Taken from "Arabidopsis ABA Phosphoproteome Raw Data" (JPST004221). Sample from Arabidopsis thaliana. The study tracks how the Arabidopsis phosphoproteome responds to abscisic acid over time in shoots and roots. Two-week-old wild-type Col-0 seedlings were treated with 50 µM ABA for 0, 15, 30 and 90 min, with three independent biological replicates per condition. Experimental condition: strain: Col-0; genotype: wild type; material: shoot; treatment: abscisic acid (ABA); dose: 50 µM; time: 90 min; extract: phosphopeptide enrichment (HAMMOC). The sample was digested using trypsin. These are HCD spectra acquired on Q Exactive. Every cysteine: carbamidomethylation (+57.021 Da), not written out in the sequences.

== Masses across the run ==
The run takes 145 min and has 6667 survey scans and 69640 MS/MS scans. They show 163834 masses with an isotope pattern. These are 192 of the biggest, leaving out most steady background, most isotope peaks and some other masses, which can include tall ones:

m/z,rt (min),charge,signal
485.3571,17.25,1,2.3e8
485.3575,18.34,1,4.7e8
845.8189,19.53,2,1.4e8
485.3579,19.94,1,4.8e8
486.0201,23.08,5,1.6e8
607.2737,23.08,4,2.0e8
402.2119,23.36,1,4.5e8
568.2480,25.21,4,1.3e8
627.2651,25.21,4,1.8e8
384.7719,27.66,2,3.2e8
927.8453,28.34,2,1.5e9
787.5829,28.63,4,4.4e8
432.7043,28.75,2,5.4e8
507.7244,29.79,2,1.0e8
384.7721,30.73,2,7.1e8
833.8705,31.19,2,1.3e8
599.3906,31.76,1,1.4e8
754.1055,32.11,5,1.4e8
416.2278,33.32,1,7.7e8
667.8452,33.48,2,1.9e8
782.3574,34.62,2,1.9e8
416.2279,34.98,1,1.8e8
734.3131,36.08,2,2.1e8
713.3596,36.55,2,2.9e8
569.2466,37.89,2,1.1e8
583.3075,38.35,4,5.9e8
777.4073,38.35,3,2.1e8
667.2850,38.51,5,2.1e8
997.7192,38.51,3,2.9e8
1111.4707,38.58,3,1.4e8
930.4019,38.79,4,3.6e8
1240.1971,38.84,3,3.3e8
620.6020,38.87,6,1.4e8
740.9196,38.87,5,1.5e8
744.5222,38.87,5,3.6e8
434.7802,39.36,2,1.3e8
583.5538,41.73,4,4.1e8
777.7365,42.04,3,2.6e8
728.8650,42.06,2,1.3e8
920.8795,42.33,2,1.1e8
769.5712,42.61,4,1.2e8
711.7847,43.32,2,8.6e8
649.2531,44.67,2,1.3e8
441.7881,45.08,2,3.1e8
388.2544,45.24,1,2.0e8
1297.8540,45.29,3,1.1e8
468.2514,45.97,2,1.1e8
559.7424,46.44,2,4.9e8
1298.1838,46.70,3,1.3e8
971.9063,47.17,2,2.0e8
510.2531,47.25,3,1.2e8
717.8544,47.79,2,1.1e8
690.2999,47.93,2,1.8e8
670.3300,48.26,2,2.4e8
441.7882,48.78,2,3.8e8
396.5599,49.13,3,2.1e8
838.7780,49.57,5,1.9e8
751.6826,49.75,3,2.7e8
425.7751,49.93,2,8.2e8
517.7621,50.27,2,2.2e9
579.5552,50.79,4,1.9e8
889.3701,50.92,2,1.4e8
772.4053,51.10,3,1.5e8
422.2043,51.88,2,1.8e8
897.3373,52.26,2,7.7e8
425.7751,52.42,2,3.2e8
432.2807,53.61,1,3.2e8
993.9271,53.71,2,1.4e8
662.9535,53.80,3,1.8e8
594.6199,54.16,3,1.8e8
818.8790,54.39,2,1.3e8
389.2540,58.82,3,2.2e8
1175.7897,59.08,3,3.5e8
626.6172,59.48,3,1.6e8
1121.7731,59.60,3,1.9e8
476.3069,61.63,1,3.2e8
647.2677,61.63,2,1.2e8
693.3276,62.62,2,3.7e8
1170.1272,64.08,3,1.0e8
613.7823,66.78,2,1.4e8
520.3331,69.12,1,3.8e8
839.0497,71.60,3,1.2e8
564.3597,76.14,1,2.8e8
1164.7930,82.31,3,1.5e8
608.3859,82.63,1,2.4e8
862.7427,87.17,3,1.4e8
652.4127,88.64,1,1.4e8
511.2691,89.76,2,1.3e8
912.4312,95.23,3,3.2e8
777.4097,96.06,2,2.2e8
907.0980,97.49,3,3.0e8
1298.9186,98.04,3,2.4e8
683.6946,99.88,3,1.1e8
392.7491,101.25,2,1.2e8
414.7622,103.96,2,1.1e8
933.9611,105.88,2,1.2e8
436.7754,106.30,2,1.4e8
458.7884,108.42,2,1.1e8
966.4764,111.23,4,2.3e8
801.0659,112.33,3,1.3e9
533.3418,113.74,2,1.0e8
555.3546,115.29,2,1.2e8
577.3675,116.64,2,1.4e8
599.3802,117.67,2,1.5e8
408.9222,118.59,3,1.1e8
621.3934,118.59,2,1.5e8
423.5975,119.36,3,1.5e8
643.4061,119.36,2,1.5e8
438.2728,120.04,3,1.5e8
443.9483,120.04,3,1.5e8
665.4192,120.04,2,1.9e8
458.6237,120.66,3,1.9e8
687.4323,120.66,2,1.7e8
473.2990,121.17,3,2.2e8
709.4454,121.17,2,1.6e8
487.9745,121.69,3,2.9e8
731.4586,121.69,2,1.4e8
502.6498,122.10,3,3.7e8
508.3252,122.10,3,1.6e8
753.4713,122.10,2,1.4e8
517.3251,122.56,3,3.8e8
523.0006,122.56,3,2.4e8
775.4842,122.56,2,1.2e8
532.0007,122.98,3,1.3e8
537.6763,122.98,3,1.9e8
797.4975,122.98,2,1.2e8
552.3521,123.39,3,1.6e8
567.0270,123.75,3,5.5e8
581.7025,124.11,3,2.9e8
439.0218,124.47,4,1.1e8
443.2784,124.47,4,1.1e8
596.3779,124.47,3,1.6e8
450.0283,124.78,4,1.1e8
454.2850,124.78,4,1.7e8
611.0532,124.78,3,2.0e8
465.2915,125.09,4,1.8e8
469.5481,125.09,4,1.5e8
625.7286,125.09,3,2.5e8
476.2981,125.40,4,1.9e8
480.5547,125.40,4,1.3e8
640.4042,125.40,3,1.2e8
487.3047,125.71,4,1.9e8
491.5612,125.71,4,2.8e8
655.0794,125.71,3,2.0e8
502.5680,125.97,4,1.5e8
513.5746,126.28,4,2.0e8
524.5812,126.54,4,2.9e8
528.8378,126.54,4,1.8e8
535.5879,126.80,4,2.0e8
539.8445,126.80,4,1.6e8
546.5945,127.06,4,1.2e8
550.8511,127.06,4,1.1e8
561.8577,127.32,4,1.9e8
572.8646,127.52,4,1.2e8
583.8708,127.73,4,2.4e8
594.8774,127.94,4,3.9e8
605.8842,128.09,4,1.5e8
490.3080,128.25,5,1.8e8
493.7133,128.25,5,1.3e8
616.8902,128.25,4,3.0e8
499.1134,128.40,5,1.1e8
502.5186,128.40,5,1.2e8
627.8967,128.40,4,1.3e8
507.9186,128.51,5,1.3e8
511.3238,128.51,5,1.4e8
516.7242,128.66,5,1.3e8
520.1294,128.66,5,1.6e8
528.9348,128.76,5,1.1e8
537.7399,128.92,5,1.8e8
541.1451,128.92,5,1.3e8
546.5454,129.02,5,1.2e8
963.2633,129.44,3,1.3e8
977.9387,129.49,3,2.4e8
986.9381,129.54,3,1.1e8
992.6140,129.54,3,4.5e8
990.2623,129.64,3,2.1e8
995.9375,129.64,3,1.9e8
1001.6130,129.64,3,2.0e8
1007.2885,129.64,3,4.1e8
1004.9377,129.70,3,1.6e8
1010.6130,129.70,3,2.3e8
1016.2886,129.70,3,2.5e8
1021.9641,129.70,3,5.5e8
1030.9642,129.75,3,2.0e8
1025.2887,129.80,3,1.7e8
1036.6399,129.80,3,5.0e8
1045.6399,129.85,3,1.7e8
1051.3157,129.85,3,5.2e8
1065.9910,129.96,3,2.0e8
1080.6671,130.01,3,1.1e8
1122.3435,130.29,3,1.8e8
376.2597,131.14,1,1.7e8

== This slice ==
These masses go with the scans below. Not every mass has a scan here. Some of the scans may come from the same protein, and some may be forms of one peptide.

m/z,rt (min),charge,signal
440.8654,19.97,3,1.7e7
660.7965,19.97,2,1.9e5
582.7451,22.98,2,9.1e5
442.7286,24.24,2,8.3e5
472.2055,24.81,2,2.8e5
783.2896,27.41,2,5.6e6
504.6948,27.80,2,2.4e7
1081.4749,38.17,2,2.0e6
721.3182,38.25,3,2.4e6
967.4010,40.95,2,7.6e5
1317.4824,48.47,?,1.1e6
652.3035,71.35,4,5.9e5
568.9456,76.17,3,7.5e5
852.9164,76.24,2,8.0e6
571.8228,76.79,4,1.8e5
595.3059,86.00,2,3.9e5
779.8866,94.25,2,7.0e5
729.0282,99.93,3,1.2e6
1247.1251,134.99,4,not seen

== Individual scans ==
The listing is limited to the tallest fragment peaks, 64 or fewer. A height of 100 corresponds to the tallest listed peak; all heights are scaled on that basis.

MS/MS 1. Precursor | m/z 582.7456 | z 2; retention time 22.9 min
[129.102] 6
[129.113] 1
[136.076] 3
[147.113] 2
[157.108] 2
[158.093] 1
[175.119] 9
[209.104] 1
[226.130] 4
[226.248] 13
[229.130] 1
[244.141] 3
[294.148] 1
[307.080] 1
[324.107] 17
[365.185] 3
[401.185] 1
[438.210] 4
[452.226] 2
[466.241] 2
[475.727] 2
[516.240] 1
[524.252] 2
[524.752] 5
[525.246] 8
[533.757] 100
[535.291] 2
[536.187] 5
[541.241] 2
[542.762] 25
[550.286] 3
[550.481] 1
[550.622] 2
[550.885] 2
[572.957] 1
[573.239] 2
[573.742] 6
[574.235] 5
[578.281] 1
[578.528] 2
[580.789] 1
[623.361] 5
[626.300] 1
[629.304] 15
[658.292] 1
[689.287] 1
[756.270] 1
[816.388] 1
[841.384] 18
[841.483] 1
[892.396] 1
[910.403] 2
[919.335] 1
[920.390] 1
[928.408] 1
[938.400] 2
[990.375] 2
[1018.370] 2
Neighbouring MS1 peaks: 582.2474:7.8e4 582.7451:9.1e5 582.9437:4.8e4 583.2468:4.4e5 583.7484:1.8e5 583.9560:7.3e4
Best hit: RS[Phospho]PDYGYAR - firm, 99%
From: Serine/arginine-rich splicing factor RSZ21 (RSZ21, O81127)
Fragment annotation:
533.757,precursor-98^2
841.384,y7
324.107,b2
629.304,y5
175.119,y1
573.742,precursor-18^2
574.235,precursor-17^2
536.187,b4
438.210,b4-98
226.130,b2-98
136.076,immonium Y
910.403,y8-98
466.241,y4
990.375,b8
157.108,y1-18
892.396,b8-98
919.335,b7
658.292,b6-98
129.113,a1
158.093,y1-17
307.080,b2-17
229.130,y2-17
756.270,b6

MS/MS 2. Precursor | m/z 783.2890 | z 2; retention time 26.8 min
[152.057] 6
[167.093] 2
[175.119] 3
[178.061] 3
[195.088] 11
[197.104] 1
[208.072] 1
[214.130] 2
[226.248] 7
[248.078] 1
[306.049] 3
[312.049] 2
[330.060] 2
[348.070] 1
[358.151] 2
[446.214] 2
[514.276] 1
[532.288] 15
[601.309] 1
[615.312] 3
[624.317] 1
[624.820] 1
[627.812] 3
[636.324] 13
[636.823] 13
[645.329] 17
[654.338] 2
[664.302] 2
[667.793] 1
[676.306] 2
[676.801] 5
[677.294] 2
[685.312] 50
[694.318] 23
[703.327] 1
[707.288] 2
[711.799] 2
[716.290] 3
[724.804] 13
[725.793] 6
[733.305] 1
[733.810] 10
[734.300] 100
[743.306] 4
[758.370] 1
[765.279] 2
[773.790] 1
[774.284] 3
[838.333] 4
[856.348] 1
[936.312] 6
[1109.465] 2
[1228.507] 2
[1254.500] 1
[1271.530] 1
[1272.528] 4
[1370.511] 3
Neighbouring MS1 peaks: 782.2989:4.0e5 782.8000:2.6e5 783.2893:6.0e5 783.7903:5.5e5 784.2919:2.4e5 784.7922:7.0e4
Best hit: GRS[Phospho]YS[Phospho]RS[Phospho]PPYR - fair, 75%; else GRS[Phospho]Y[Phospho]SRS[Phospho]PPYR - speculative, 5%
The fragments leave the site open.
From: Serine/arginine-rich splicing factor RSZ21 (RSZ21, O81127)
Fragment annotation for the first candidate:
734.300,precursor-98^2
532.288,y4
936.312,b7-98
774.284,precursor-18^2
175.119,y1
214.130,b2
446.214,b4-98
197.104,b2-17
514.276,y4-18
601.309,y5-98

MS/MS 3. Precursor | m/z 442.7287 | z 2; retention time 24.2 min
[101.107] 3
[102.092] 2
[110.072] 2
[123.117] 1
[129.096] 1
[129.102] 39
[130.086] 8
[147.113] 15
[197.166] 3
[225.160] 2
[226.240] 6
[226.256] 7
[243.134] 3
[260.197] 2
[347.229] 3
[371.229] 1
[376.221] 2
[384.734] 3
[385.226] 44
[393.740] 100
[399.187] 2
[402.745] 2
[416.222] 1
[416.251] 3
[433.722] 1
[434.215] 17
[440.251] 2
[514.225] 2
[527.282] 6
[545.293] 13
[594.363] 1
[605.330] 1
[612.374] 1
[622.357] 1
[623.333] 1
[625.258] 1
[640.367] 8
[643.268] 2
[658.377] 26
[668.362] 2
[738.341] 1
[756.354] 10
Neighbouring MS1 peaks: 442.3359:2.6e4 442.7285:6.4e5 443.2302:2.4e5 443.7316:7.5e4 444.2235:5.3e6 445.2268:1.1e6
Best hit: KLES[Phospho]SLK - firm, 98%
From: Photosystem I reaction center subunit III, chloroplastic (PSAF, Q9SHE8)
Fragment annotation:
393.740,precursor-98^2
129.102,y1-18
658.377,y6-98
434.215,precursor-17^2
147.113,y1
545.293,y5-98
756.354,y6
640.367,b6-98
130.086,y1-17
527.282,b5-98
243.134,int(LE)
347.229,y3
101.107,a1
416.251,y4-98
260.197,y2
225.160,b2-17
514.225,y4
643.268,y5
440.251,b4-98
433.722,precursor-18^2
371.229,b3
625.258,b5
738.341,b6

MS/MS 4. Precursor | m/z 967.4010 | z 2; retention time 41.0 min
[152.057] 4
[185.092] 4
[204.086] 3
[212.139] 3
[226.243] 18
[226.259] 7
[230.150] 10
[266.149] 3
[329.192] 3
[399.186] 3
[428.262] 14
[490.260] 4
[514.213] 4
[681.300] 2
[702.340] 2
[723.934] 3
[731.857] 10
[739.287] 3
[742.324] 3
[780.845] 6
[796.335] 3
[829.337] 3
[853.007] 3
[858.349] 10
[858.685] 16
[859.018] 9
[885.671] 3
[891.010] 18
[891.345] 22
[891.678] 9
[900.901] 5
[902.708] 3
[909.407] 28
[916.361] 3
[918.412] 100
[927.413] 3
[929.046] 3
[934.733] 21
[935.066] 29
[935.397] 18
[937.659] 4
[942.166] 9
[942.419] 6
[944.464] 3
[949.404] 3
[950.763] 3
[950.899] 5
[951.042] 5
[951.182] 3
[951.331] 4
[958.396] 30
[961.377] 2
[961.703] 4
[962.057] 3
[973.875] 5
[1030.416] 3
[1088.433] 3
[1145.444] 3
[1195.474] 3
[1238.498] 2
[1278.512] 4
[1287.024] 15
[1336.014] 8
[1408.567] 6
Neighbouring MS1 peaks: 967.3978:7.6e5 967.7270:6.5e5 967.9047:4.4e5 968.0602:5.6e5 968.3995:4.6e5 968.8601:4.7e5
Best hit: EEDHLDDDRVS[Phospho]DVGPR - good, 90%
From: Extra-large guanine nucleotide-binding protein 2 (XLG2, C6KIE6)
Fragment annotation:
918.412,precursor-98^2
958.396,precursor-18^2
428.262,y4
731.857,y13-98^2
780.845,y13^2
1408.567,b12-98
951.331,b8-18
329.192,y3
829.337,y14-18^2
739.287,b6

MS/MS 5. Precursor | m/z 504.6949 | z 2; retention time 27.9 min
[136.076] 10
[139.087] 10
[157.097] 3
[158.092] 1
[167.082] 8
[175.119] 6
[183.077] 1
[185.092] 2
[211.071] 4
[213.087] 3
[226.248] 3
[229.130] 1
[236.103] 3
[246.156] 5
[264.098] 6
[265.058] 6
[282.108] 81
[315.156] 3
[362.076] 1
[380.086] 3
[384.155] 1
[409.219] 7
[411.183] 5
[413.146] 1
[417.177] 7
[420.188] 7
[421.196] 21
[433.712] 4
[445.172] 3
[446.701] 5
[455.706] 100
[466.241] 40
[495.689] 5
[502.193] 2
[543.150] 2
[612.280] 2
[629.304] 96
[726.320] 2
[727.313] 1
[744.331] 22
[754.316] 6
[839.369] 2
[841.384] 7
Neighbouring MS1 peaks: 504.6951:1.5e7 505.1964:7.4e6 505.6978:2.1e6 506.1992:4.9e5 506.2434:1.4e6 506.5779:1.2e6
Relative to scan 1, this peptide measures about 156.10 Da lighter. Recurring here: that scan's y1, y4, y5 and y7. Shifted by that mass: that scan's b4 to 380.086 (b3 here).
Best hit: S[Phospho]PDYGYAR - firm, 99%
From: Serine/arginine-rich splicing factor RSZ21 (RSZ21, O81127)
Fragment annotation:
455.706,precursor-98^2
629.304,y5
282.108,b3-98
466.241,y4
744.331,y6
421.196,y7^2
136.076,immonium Y
167.082,b2-98
841.384,y7
409.219,y3
175.119,y1
265.058,b2
495.689,precursor-18^2
246.156,y2
213.087,int(PD)
445.172,b4-98
315.156,y5^2
380.086,b3
502.193,b5-98
612.280,y5-17
543.150,b4
726.320,y6-18
185.092,int(PD-28)
229.130,y2-17
384.155,int(YGY)
362.076,b3-18
158.092,y1-17

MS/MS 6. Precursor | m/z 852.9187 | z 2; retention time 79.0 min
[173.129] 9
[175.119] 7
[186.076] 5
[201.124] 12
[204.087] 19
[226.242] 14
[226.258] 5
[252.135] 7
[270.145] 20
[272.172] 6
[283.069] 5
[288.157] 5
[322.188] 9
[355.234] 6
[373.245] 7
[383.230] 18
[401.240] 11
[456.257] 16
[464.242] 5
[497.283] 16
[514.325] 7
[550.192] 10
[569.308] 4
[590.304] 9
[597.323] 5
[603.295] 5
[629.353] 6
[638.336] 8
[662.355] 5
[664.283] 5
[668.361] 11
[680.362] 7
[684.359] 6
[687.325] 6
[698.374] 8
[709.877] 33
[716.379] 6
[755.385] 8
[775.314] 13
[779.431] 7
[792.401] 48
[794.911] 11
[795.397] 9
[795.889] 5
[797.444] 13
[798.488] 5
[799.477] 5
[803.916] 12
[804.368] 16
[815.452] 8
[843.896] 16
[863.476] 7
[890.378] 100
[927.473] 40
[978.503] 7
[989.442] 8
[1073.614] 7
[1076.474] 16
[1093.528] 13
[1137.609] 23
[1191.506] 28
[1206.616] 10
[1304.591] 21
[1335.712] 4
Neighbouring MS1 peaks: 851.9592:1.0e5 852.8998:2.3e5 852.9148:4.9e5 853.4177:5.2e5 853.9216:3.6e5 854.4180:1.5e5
Best hit: VTSIIDSVPES[Phospho]PQRP - firm, 99%
From: Thioredoxin H9 (TRX9, Q9C9Y6)
Fragment annotation:
890.378,y7
792.401,y7-98
1191.506,y10
1304.591,y11
270.145,b3-18
383.230,b4-18
1076.474,y9
497.283,y4
775.314,y6-18
1093.528,y10-98
797.444,b8-18
201.124,b2
401.240,b4
1206.616,y11-98
173.129,a2
698.374,b7-18
989.442,y8
815.452,b8
514.325,b5
978.503,y9-98
373.245,a4
272.172,y2
716.379,b7
629.353,b6
664.283,y5
288.157,b3

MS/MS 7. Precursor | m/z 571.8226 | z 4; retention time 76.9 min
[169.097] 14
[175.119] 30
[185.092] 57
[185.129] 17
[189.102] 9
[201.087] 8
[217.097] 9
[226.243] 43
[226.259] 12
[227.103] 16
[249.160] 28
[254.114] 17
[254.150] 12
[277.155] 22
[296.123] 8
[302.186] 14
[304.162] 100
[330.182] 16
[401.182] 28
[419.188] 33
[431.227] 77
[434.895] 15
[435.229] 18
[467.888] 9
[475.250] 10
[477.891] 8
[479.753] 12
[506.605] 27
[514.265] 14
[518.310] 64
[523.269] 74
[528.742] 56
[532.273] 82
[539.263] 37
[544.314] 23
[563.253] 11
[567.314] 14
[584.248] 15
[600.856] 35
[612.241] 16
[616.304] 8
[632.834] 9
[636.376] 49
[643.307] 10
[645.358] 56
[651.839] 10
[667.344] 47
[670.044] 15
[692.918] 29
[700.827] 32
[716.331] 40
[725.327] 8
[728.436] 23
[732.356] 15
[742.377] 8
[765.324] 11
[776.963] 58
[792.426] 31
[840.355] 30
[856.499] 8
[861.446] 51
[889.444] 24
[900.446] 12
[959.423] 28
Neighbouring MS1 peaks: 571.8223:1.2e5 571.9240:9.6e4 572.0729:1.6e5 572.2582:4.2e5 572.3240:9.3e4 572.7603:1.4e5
Best hit: LYAPESAPALALNAQIEKTKR - good, 90%
From: Photosystem I reaction center subunit III, chloroplastic (PSAF, Q9SHE8)
Fragment annotation:
518.310,y14^3
776.963,y14^2
636.376,y11^2
600.856,y10^2
175.119,y1
692.918,y12^2
249.160,a2
544.314,y9^2
728.436,y13^2
277.155,b2
330.182,b3-18
670.044,y19^3
732.356,b7
567.314,precursor-18^4
900.446,b9
643.307,b6-18

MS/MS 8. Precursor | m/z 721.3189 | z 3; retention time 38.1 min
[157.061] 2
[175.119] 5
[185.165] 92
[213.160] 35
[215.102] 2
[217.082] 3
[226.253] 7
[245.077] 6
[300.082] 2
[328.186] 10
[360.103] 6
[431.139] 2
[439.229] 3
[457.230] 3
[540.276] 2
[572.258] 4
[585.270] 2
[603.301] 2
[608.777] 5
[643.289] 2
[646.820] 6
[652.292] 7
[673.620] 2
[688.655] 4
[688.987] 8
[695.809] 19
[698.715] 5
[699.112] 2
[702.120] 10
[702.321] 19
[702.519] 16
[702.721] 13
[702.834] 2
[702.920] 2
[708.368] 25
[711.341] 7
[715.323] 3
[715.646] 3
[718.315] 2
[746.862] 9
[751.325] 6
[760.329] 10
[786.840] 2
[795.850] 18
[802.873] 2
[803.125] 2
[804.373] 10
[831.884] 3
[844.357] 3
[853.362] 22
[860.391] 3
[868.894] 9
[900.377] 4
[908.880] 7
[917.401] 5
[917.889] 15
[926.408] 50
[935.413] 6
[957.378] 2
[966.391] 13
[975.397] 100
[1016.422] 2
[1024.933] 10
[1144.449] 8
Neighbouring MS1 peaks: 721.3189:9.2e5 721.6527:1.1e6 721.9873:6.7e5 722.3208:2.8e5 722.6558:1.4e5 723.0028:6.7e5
Best hit: LVDEDAESSGRQS[Phospho]PATYTR - firm, 98%
From: ARM repeat superfamily protein (At1g12930, F4HNZ9)
Fragment annotation:
975.397,y17^2
185.165,a2
926.408,y17-98^2
213.160,b2
708.368,y6
853.362,y15^2
695.809,y12^2
795.850,y14^2
917.889,y16^2
966.391,y17-18^2
328.186,b3
760.329,y13^2
1024.933,y18^2
804.373,y15-98^2
868.894,y16-98^2
746.862,y14-98^2
688.987,precursor-98^3 isotope
652.292,y11^2
711.341,y13-98^2
908.880,y16-18^2
360.103,int(DED)
646.820,y12-98^2
751.325,y13-18^2
245.077,int(DE)
608.777,y10^2
175.119,y1
688.655,precursor-98^3
572.258,b5
439.229,y3
457.230,b4
715.646,precursor-17^3
844.357,y15-18^2
217.082,int(ES)
786.840,y14-18^2
540.276,y4
431.139,int(DEDA)
215.102,int(VD)
643.289,b6
603.301,y11-98^2
1016.422,y18-17^2

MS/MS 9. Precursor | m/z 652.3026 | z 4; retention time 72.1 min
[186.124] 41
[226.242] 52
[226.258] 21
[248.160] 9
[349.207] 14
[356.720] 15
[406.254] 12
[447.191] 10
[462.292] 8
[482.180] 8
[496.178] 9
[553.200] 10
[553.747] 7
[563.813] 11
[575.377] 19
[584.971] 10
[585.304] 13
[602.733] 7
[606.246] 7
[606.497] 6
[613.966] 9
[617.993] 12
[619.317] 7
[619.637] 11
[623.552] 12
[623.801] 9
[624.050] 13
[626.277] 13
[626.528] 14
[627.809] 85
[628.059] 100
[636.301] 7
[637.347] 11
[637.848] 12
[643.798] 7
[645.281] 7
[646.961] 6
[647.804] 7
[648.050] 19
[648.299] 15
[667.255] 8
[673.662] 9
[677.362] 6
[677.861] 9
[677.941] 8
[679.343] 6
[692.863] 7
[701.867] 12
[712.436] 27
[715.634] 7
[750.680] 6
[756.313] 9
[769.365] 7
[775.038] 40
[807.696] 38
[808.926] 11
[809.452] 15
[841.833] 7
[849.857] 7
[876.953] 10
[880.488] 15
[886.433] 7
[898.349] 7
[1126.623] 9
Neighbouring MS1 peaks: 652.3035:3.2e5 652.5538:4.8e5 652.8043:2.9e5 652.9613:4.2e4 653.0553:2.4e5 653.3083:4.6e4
Best hit: GKGDDDS[Phospho]VHNVEFSGGNVHLITTK - firm, 99%
From: Thioredoxin H9 (TRX9, Q9C9Y6)
Fragment annotation:
628.059,precursor-98^4 isotope
627.809,precursor-98^4
186.124,b2
807.696,y22^3
712.436,y6
648.050,precursor-17^4
575.377,y5
648.299,precursor-17^4 isotope
356.720,y6^2
349.207,y3
585.304,y16^3 isotope
617.993,y17^3
637.848,y12^2 isotope
701.867,y13^2
406.254,y7^2
637.347,y12^2
563.813,y11^2
553.200,b10^2
584.971,y16^3
447.191,b9-98^2
876.953,y16^2
496.178,b9^2
248.160,y2
1126.623,y11
756.313,b8-98
673.662,y18^3
667.255,b12^2
677.941,b19^3
462.292,y4
602.733,b11^2
553.747,b11-98^2
715.634,b20^3
692.863,y13-18^2
647.804,precursor-18^4
898.349,b17^2

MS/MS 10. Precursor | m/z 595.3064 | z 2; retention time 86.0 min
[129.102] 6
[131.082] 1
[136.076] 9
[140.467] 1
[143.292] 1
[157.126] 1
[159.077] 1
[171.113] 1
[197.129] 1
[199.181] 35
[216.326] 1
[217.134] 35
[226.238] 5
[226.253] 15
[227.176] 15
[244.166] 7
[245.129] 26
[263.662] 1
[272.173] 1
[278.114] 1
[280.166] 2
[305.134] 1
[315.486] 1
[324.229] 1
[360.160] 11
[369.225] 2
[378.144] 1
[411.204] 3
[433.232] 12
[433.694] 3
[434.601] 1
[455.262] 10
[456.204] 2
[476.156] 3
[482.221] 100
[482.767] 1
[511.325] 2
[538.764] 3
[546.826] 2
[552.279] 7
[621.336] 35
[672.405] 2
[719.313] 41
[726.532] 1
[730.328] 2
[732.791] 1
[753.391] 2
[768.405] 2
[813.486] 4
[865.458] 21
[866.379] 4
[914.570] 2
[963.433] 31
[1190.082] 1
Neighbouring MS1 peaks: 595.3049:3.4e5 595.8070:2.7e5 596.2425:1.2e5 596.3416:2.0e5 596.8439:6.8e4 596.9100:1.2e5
Best hit: LLPFPS[Phospho]PNPK - firm, 99%
From: Extra-large guanine nucleotide-binding protein 2 (XLG2, C6KIE6)
Fragment annotation:
482.221,y8^2
719.313,y6
621.336,y6-98
217.134,int(PF-28)
199.181,a2
963.433,y8
245.129,int(PF)
865.458,y8-98
227.176,b2
433.232,y8-98^2
360.160,y6^2
455.262,y4
244.166,y2
129.102,y1-18
866.379,y7
433.694,y7^2
476.156,int(PS[Phospho]PN)
538.764,y9^2
768.405,y7-98
324.229,b3

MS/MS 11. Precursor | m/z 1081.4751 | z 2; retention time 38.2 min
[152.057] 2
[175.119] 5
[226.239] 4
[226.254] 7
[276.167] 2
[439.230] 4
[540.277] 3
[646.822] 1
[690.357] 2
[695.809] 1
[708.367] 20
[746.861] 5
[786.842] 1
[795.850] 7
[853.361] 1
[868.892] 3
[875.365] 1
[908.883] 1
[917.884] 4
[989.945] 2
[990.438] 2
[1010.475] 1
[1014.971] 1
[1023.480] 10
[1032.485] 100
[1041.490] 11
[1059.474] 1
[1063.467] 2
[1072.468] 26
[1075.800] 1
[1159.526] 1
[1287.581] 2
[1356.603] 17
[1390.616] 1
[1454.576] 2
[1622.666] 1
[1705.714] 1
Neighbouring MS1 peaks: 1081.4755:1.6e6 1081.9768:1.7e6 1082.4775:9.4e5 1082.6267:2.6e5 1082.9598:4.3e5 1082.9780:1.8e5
Same neutral mass as scan 8, at another charge and at about the same time. Shared peaks include that scan's y1, y3, y4, y6, y12^2, y14^2, y15^2 and y16^2.
Best hit: LVDEDAESSGRQS[Phospho]PATYTR - firm, 99%
From: ARM repeat superfamily protein (At1g12930, F4HNZ9)
Fragment annotation:
1032.485,precursor-98^2
1072.468,precursor-18^2
708.367,y6
1356.603,b13-98
795.850,y14^2
175.119,y1
746.861,y14-98^2
439.230,y3
917.884,y16^2
540.277,y4
868.892,y16-98^2
276.167,y2
1287.581,b12
1454.576,b13
690.357,y6-18
875.365,y7
1622.666,b15
908.883,y16-18^2
1390.616,y12
853.361,y15^2
1705.714,y15
695.809,y12^2
646.822,y12-98^2
1159.526,b11
786.842,y14-18^2

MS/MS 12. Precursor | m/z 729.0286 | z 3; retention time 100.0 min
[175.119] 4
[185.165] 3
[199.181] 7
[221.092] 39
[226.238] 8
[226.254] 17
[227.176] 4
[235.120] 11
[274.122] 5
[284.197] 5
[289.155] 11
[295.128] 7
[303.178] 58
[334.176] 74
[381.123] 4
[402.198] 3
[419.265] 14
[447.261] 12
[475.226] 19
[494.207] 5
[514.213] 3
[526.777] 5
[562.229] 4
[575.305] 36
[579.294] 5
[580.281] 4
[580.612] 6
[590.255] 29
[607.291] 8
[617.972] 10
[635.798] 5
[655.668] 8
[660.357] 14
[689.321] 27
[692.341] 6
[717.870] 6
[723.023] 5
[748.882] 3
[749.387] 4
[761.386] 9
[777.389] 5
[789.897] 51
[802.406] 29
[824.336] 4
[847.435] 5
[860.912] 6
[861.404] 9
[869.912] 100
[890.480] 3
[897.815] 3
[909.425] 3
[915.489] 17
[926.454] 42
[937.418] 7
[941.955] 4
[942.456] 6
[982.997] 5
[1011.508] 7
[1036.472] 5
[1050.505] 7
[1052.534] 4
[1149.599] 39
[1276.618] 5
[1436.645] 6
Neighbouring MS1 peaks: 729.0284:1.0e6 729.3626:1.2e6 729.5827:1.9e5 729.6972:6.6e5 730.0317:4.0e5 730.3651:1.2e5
Best hit: YGLLCGSDGLPHLIVN[Deamidated]GDQR - firm, 99%
From: Photosystem I reaction center subunit III, chloroplastic (PSAF, Q9SHE8)
Fragment annotation:
869.912,y16^2
334.176,b3
303.178,y2
789.897,y15^2
926.454,y17^2
1149.599,y10
221.092,b2
575.305,y10^2
590.255,y5
802.406,y7
689.321,y6
475.226,y4
915.489,y8
660.357,y12^2
419.265,a4
447.261,b4
235.120,int(PH)
617.972,y17^3
761.386,y14^2
861.404,y16-17^2
607.291,b5
655.668,y18^3
1011.508,y19^2
199.181,int(LL-28)
692.341,b13^2
942.456,b18^2 isotope
717.870,y13^2
860.912,y16-18^2
274.122,int(LC)
579.294,a5
1036.472,b10
284.197,int(GLL)
635.798,b12^2
982.997,y18^2
723.023,precursor-18^3
526.777,y9^2
941.955,b18^2
227.176,int(LL)
175.119,y1
749.387,b14^2 isotope
748.882,b14^2

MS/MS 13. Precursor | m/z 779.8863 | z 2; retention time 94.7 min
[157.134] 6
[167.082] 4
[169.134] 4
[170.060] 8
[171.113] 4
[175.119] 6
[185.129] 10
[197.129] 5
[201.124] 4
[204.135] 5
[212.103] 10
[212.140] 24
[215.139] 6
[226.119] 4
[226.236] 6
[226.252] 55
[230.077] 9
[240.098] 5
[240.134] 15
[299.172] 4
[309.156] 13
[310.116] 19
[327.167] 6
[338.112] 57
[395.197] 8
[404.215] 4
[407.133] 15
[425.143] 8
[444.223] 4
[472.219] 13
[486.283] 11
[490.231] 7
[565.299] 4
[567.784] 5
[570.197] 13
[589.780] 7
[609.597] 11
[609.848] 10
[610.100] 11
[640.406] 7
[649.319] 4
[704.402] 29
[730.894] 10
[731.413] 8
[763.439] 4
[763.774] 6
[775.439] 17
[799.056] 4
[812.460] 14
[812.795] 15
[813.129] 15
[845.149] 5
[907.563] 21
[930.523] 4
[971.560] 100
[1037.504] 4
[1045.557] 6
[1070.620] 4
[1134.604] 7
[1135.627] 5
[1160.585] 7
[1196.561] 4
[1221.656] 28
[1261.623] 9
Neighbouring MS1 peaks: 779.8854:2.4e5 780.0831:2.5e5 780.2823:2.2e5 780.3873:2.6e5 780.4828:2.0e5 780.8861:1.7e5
Best hit: S[Phospho]GISYPVAPLVM[Oxidation]TK - good, 90%
From: Extra-large guanine nucleotide-binding protein 2 (XLG2, C6KIE6)
Fragment annotation:
971.560,y9
338.112,b3
704.402,y6
1221.656,y11
907.563,y9-64
310.116,a3
775.439,y7
407.133,b4-18
240.134,b3-98
570.197,b5-18
486.283,y9^2
730.894,precursor-98^2
395.197,y3
425.143,b4
640.406,y6-64
490.231,b5-98
327.167,b4-98
197.129,int(PV)
171.113,int(GI)
169.134,int(PV-28)
201.124,int(IS)
1070.620,y10-64

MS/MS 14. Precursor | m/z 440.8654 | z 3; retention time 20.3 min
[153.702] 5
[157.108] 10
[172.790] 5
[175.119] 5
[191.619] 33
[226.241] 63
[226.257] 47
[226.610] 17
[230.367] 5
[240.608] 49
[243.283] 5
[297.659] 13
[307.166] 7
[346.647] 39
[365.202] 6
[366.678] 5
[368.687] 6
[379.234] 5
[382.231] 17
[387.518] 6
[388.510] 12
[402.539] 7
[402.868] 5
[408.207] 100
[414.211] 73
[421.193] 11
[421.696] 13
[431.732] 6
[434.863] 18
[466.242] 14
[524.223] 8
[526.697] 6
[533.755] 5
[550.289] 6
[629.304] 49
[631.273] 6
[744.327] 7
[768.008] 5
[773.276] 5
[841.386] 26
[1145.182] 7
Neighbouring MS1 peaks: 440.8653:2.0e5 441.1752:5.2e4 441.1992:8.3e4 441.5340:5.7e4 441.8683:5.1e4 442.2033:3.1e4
Compared with scan 1, the neutral mass is about 156.10 Da heavier. Shared peaks include that scan's y1, y4, y5 and y7.
Best hit: RRS[Phospho]PDYGYAR - firm, 99%
From: Serine/arginine-rich splicing factor RSZ21 (RSZ21, O81127)
Fragment annotation:
408.207,precursor-98^3
240.608,b3^2
629.304,y5
346.647,b5^2
191.619,b3-98^2
841.386,y7
434.863,precursor-18^3
382.231,b3-98
466.242,y4
297.659,b5-98^2
421.193,y7^2
157.108,b2^2
744.327,y6
175.119,y1
533.755,y9-98^2

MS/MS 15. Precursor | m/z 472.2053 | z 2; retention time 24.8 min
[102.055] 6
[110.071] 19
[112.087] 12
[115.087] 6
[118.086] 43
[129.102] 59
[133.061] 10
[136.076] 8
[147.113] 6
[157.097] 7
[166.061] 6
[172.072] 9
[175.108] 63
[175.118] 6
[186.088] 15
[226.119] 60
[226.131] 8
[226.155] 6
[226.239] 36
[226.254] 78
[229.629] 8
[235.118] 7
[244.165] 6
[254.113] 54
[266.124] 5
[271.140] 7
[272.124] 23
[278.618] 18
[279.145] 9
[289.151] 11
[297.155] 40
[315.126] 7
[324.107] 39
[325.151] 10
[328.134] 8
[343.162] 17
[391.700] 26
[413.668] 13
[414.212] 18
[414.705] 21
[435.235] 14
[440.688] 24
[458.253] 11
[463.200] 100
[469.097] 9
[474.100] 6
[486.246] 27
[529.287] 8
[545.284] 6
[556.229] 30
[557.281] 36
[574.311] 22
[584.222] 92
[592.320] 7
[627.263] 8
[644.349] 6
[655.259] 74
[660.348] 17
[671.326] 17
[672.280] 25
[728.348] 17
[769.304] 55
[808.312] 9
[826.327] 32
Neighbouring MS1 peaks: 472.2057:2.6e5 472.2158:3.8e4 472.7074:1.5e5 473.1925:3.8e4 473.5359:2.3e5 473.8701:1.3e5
Best hit: RS[Phospho]PYANGV - firm, 99%
From: Serine/arginine-rich splicing factor RSZ21 (RSZ21, O81127)
Fragment annotation:
463.200,precursor-18^2
584.222,b4
655.259,b5
175.108,y2
769.304,b6
118.086,y1
324.107,b2
557.281,b5-98
826.327,b7
556.229,a4
486.246,b4-98
272.124,y3-17
671.326,b6-98
728.348,b7-98
343.162,y4-17
186.088,int(AN)
413.668,b7^2
112.087,immonium R-17
289.151,y3
808.312,b7-18
172.072,int(NG)
279.145,b5-98^2
328.134,b5^2
136.076,immonium Y
627.263,a5
226.131,b2-98
157.097,y2-18
271.140,y3-18

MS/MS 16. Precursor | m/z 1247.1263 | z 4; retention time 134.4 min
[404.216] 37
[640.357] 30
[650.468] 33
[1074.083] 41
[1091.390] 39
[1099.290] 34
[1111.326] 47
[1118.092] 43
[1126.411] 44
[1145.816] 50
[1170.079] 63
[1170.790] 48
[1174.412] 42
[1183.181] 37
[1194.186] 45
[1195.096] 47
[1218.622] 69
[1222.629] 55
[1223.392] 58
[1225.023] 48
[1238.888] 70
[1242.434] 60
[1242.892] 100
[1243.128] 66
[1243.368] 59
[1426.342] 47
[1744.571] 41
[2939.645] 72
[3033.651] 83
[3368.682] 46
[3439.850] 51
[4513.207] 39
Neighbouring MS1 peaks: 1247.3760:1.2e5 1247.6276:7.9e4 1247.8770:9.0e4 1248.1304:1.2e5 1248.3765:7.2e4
Best hit: no peptide assigned

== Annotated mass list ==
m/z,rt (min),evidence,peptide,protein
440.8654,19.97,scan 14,RRS[Phospho]PDYGYAR,RSZ21
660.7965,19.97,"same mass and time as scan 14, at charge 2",RRS[Phospho]PDYGYAR,RSZ21
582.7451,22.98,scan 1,RS[Phospho]PDYGYAR,RSZ21
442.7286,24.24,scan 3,KLES[Phospho]SLK,PSAF
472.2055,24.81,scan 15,RS[Phospho]PYANGV,RSZ21
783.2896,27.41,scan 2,GRS[Phospho]YS[Phospho]RS[Phospho]PPYR (site uncertain),RSZ21
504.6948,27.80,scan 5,S[Phospho]PDYGYAR,RSZ21
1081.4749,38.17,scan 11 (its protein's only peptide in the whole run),LVDEDAESSGRQS[Phospho]PATYTR,ARM repeat superfamily protein (F4HNZ9) (rests on one peptide)
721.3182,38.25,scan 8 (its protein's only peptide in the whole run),LVDEDAESSGRQS[Phospho]PATYTR,ARM repeat superfamily protein (F4HNZ9) (rests on one peptide)
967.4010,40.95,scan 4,EEDHLDDDRVS[Phospho]DVGPR,XLG2
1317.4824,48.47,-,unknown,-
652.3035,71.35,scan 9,GKGDDDS[Phospho]VHNVEFSGGNVHLITTK,TRX9
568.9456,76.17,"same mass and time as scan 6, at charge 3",VTSIIDSVPES[Phospho]PQRP,TRX9
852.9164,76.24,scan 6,VTSIIDSVPES[Phospho]PQRP,TRX9
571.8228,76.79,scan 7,LYAPESAPALALNAQIEKTKR,PSAF
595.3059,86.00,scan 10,LLPFPS[Phospho]PNPK,XLG2
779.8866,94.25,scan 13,S[Phospho]GISYPVAPLVM[Oxidation]TK,XLG2
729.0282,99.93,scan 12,YGLLCGSDGLPHLIVN[Deamidated]GDQR,PSAF
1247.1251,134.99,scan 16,unknown,-

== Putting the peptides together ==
- Scans 1, 2, 5, 14 and 15: 5 peptides of Serine/arginine-rich splicing factor RSZ21 (RSZ21, O81127). These scans cover residues 121-130, 153-163 and 180-187 of its 187 residues.
- Scans 3, 7 and 12: 3 peptides of Photosystem I reaction center subunit III, chloroplastic (PSAF, Q9SHE8). These scans cover residues 91-118 and 126-145 of its 221 residues.
- Scans 4, 10 and 13: 3 peptides of Extra-large guanine nucleotide-binding protein 2 (XLG2, C6KIE6). These scans cover residues 8-17, 75-88 and 159-174 of its 861 residues.
- Scans 6 and 9: 2 peptides of Thioredoxin H9 (TRX9, Q9C9Y6). These scans cover residues 8-31 and 126-140 of its 140 residues.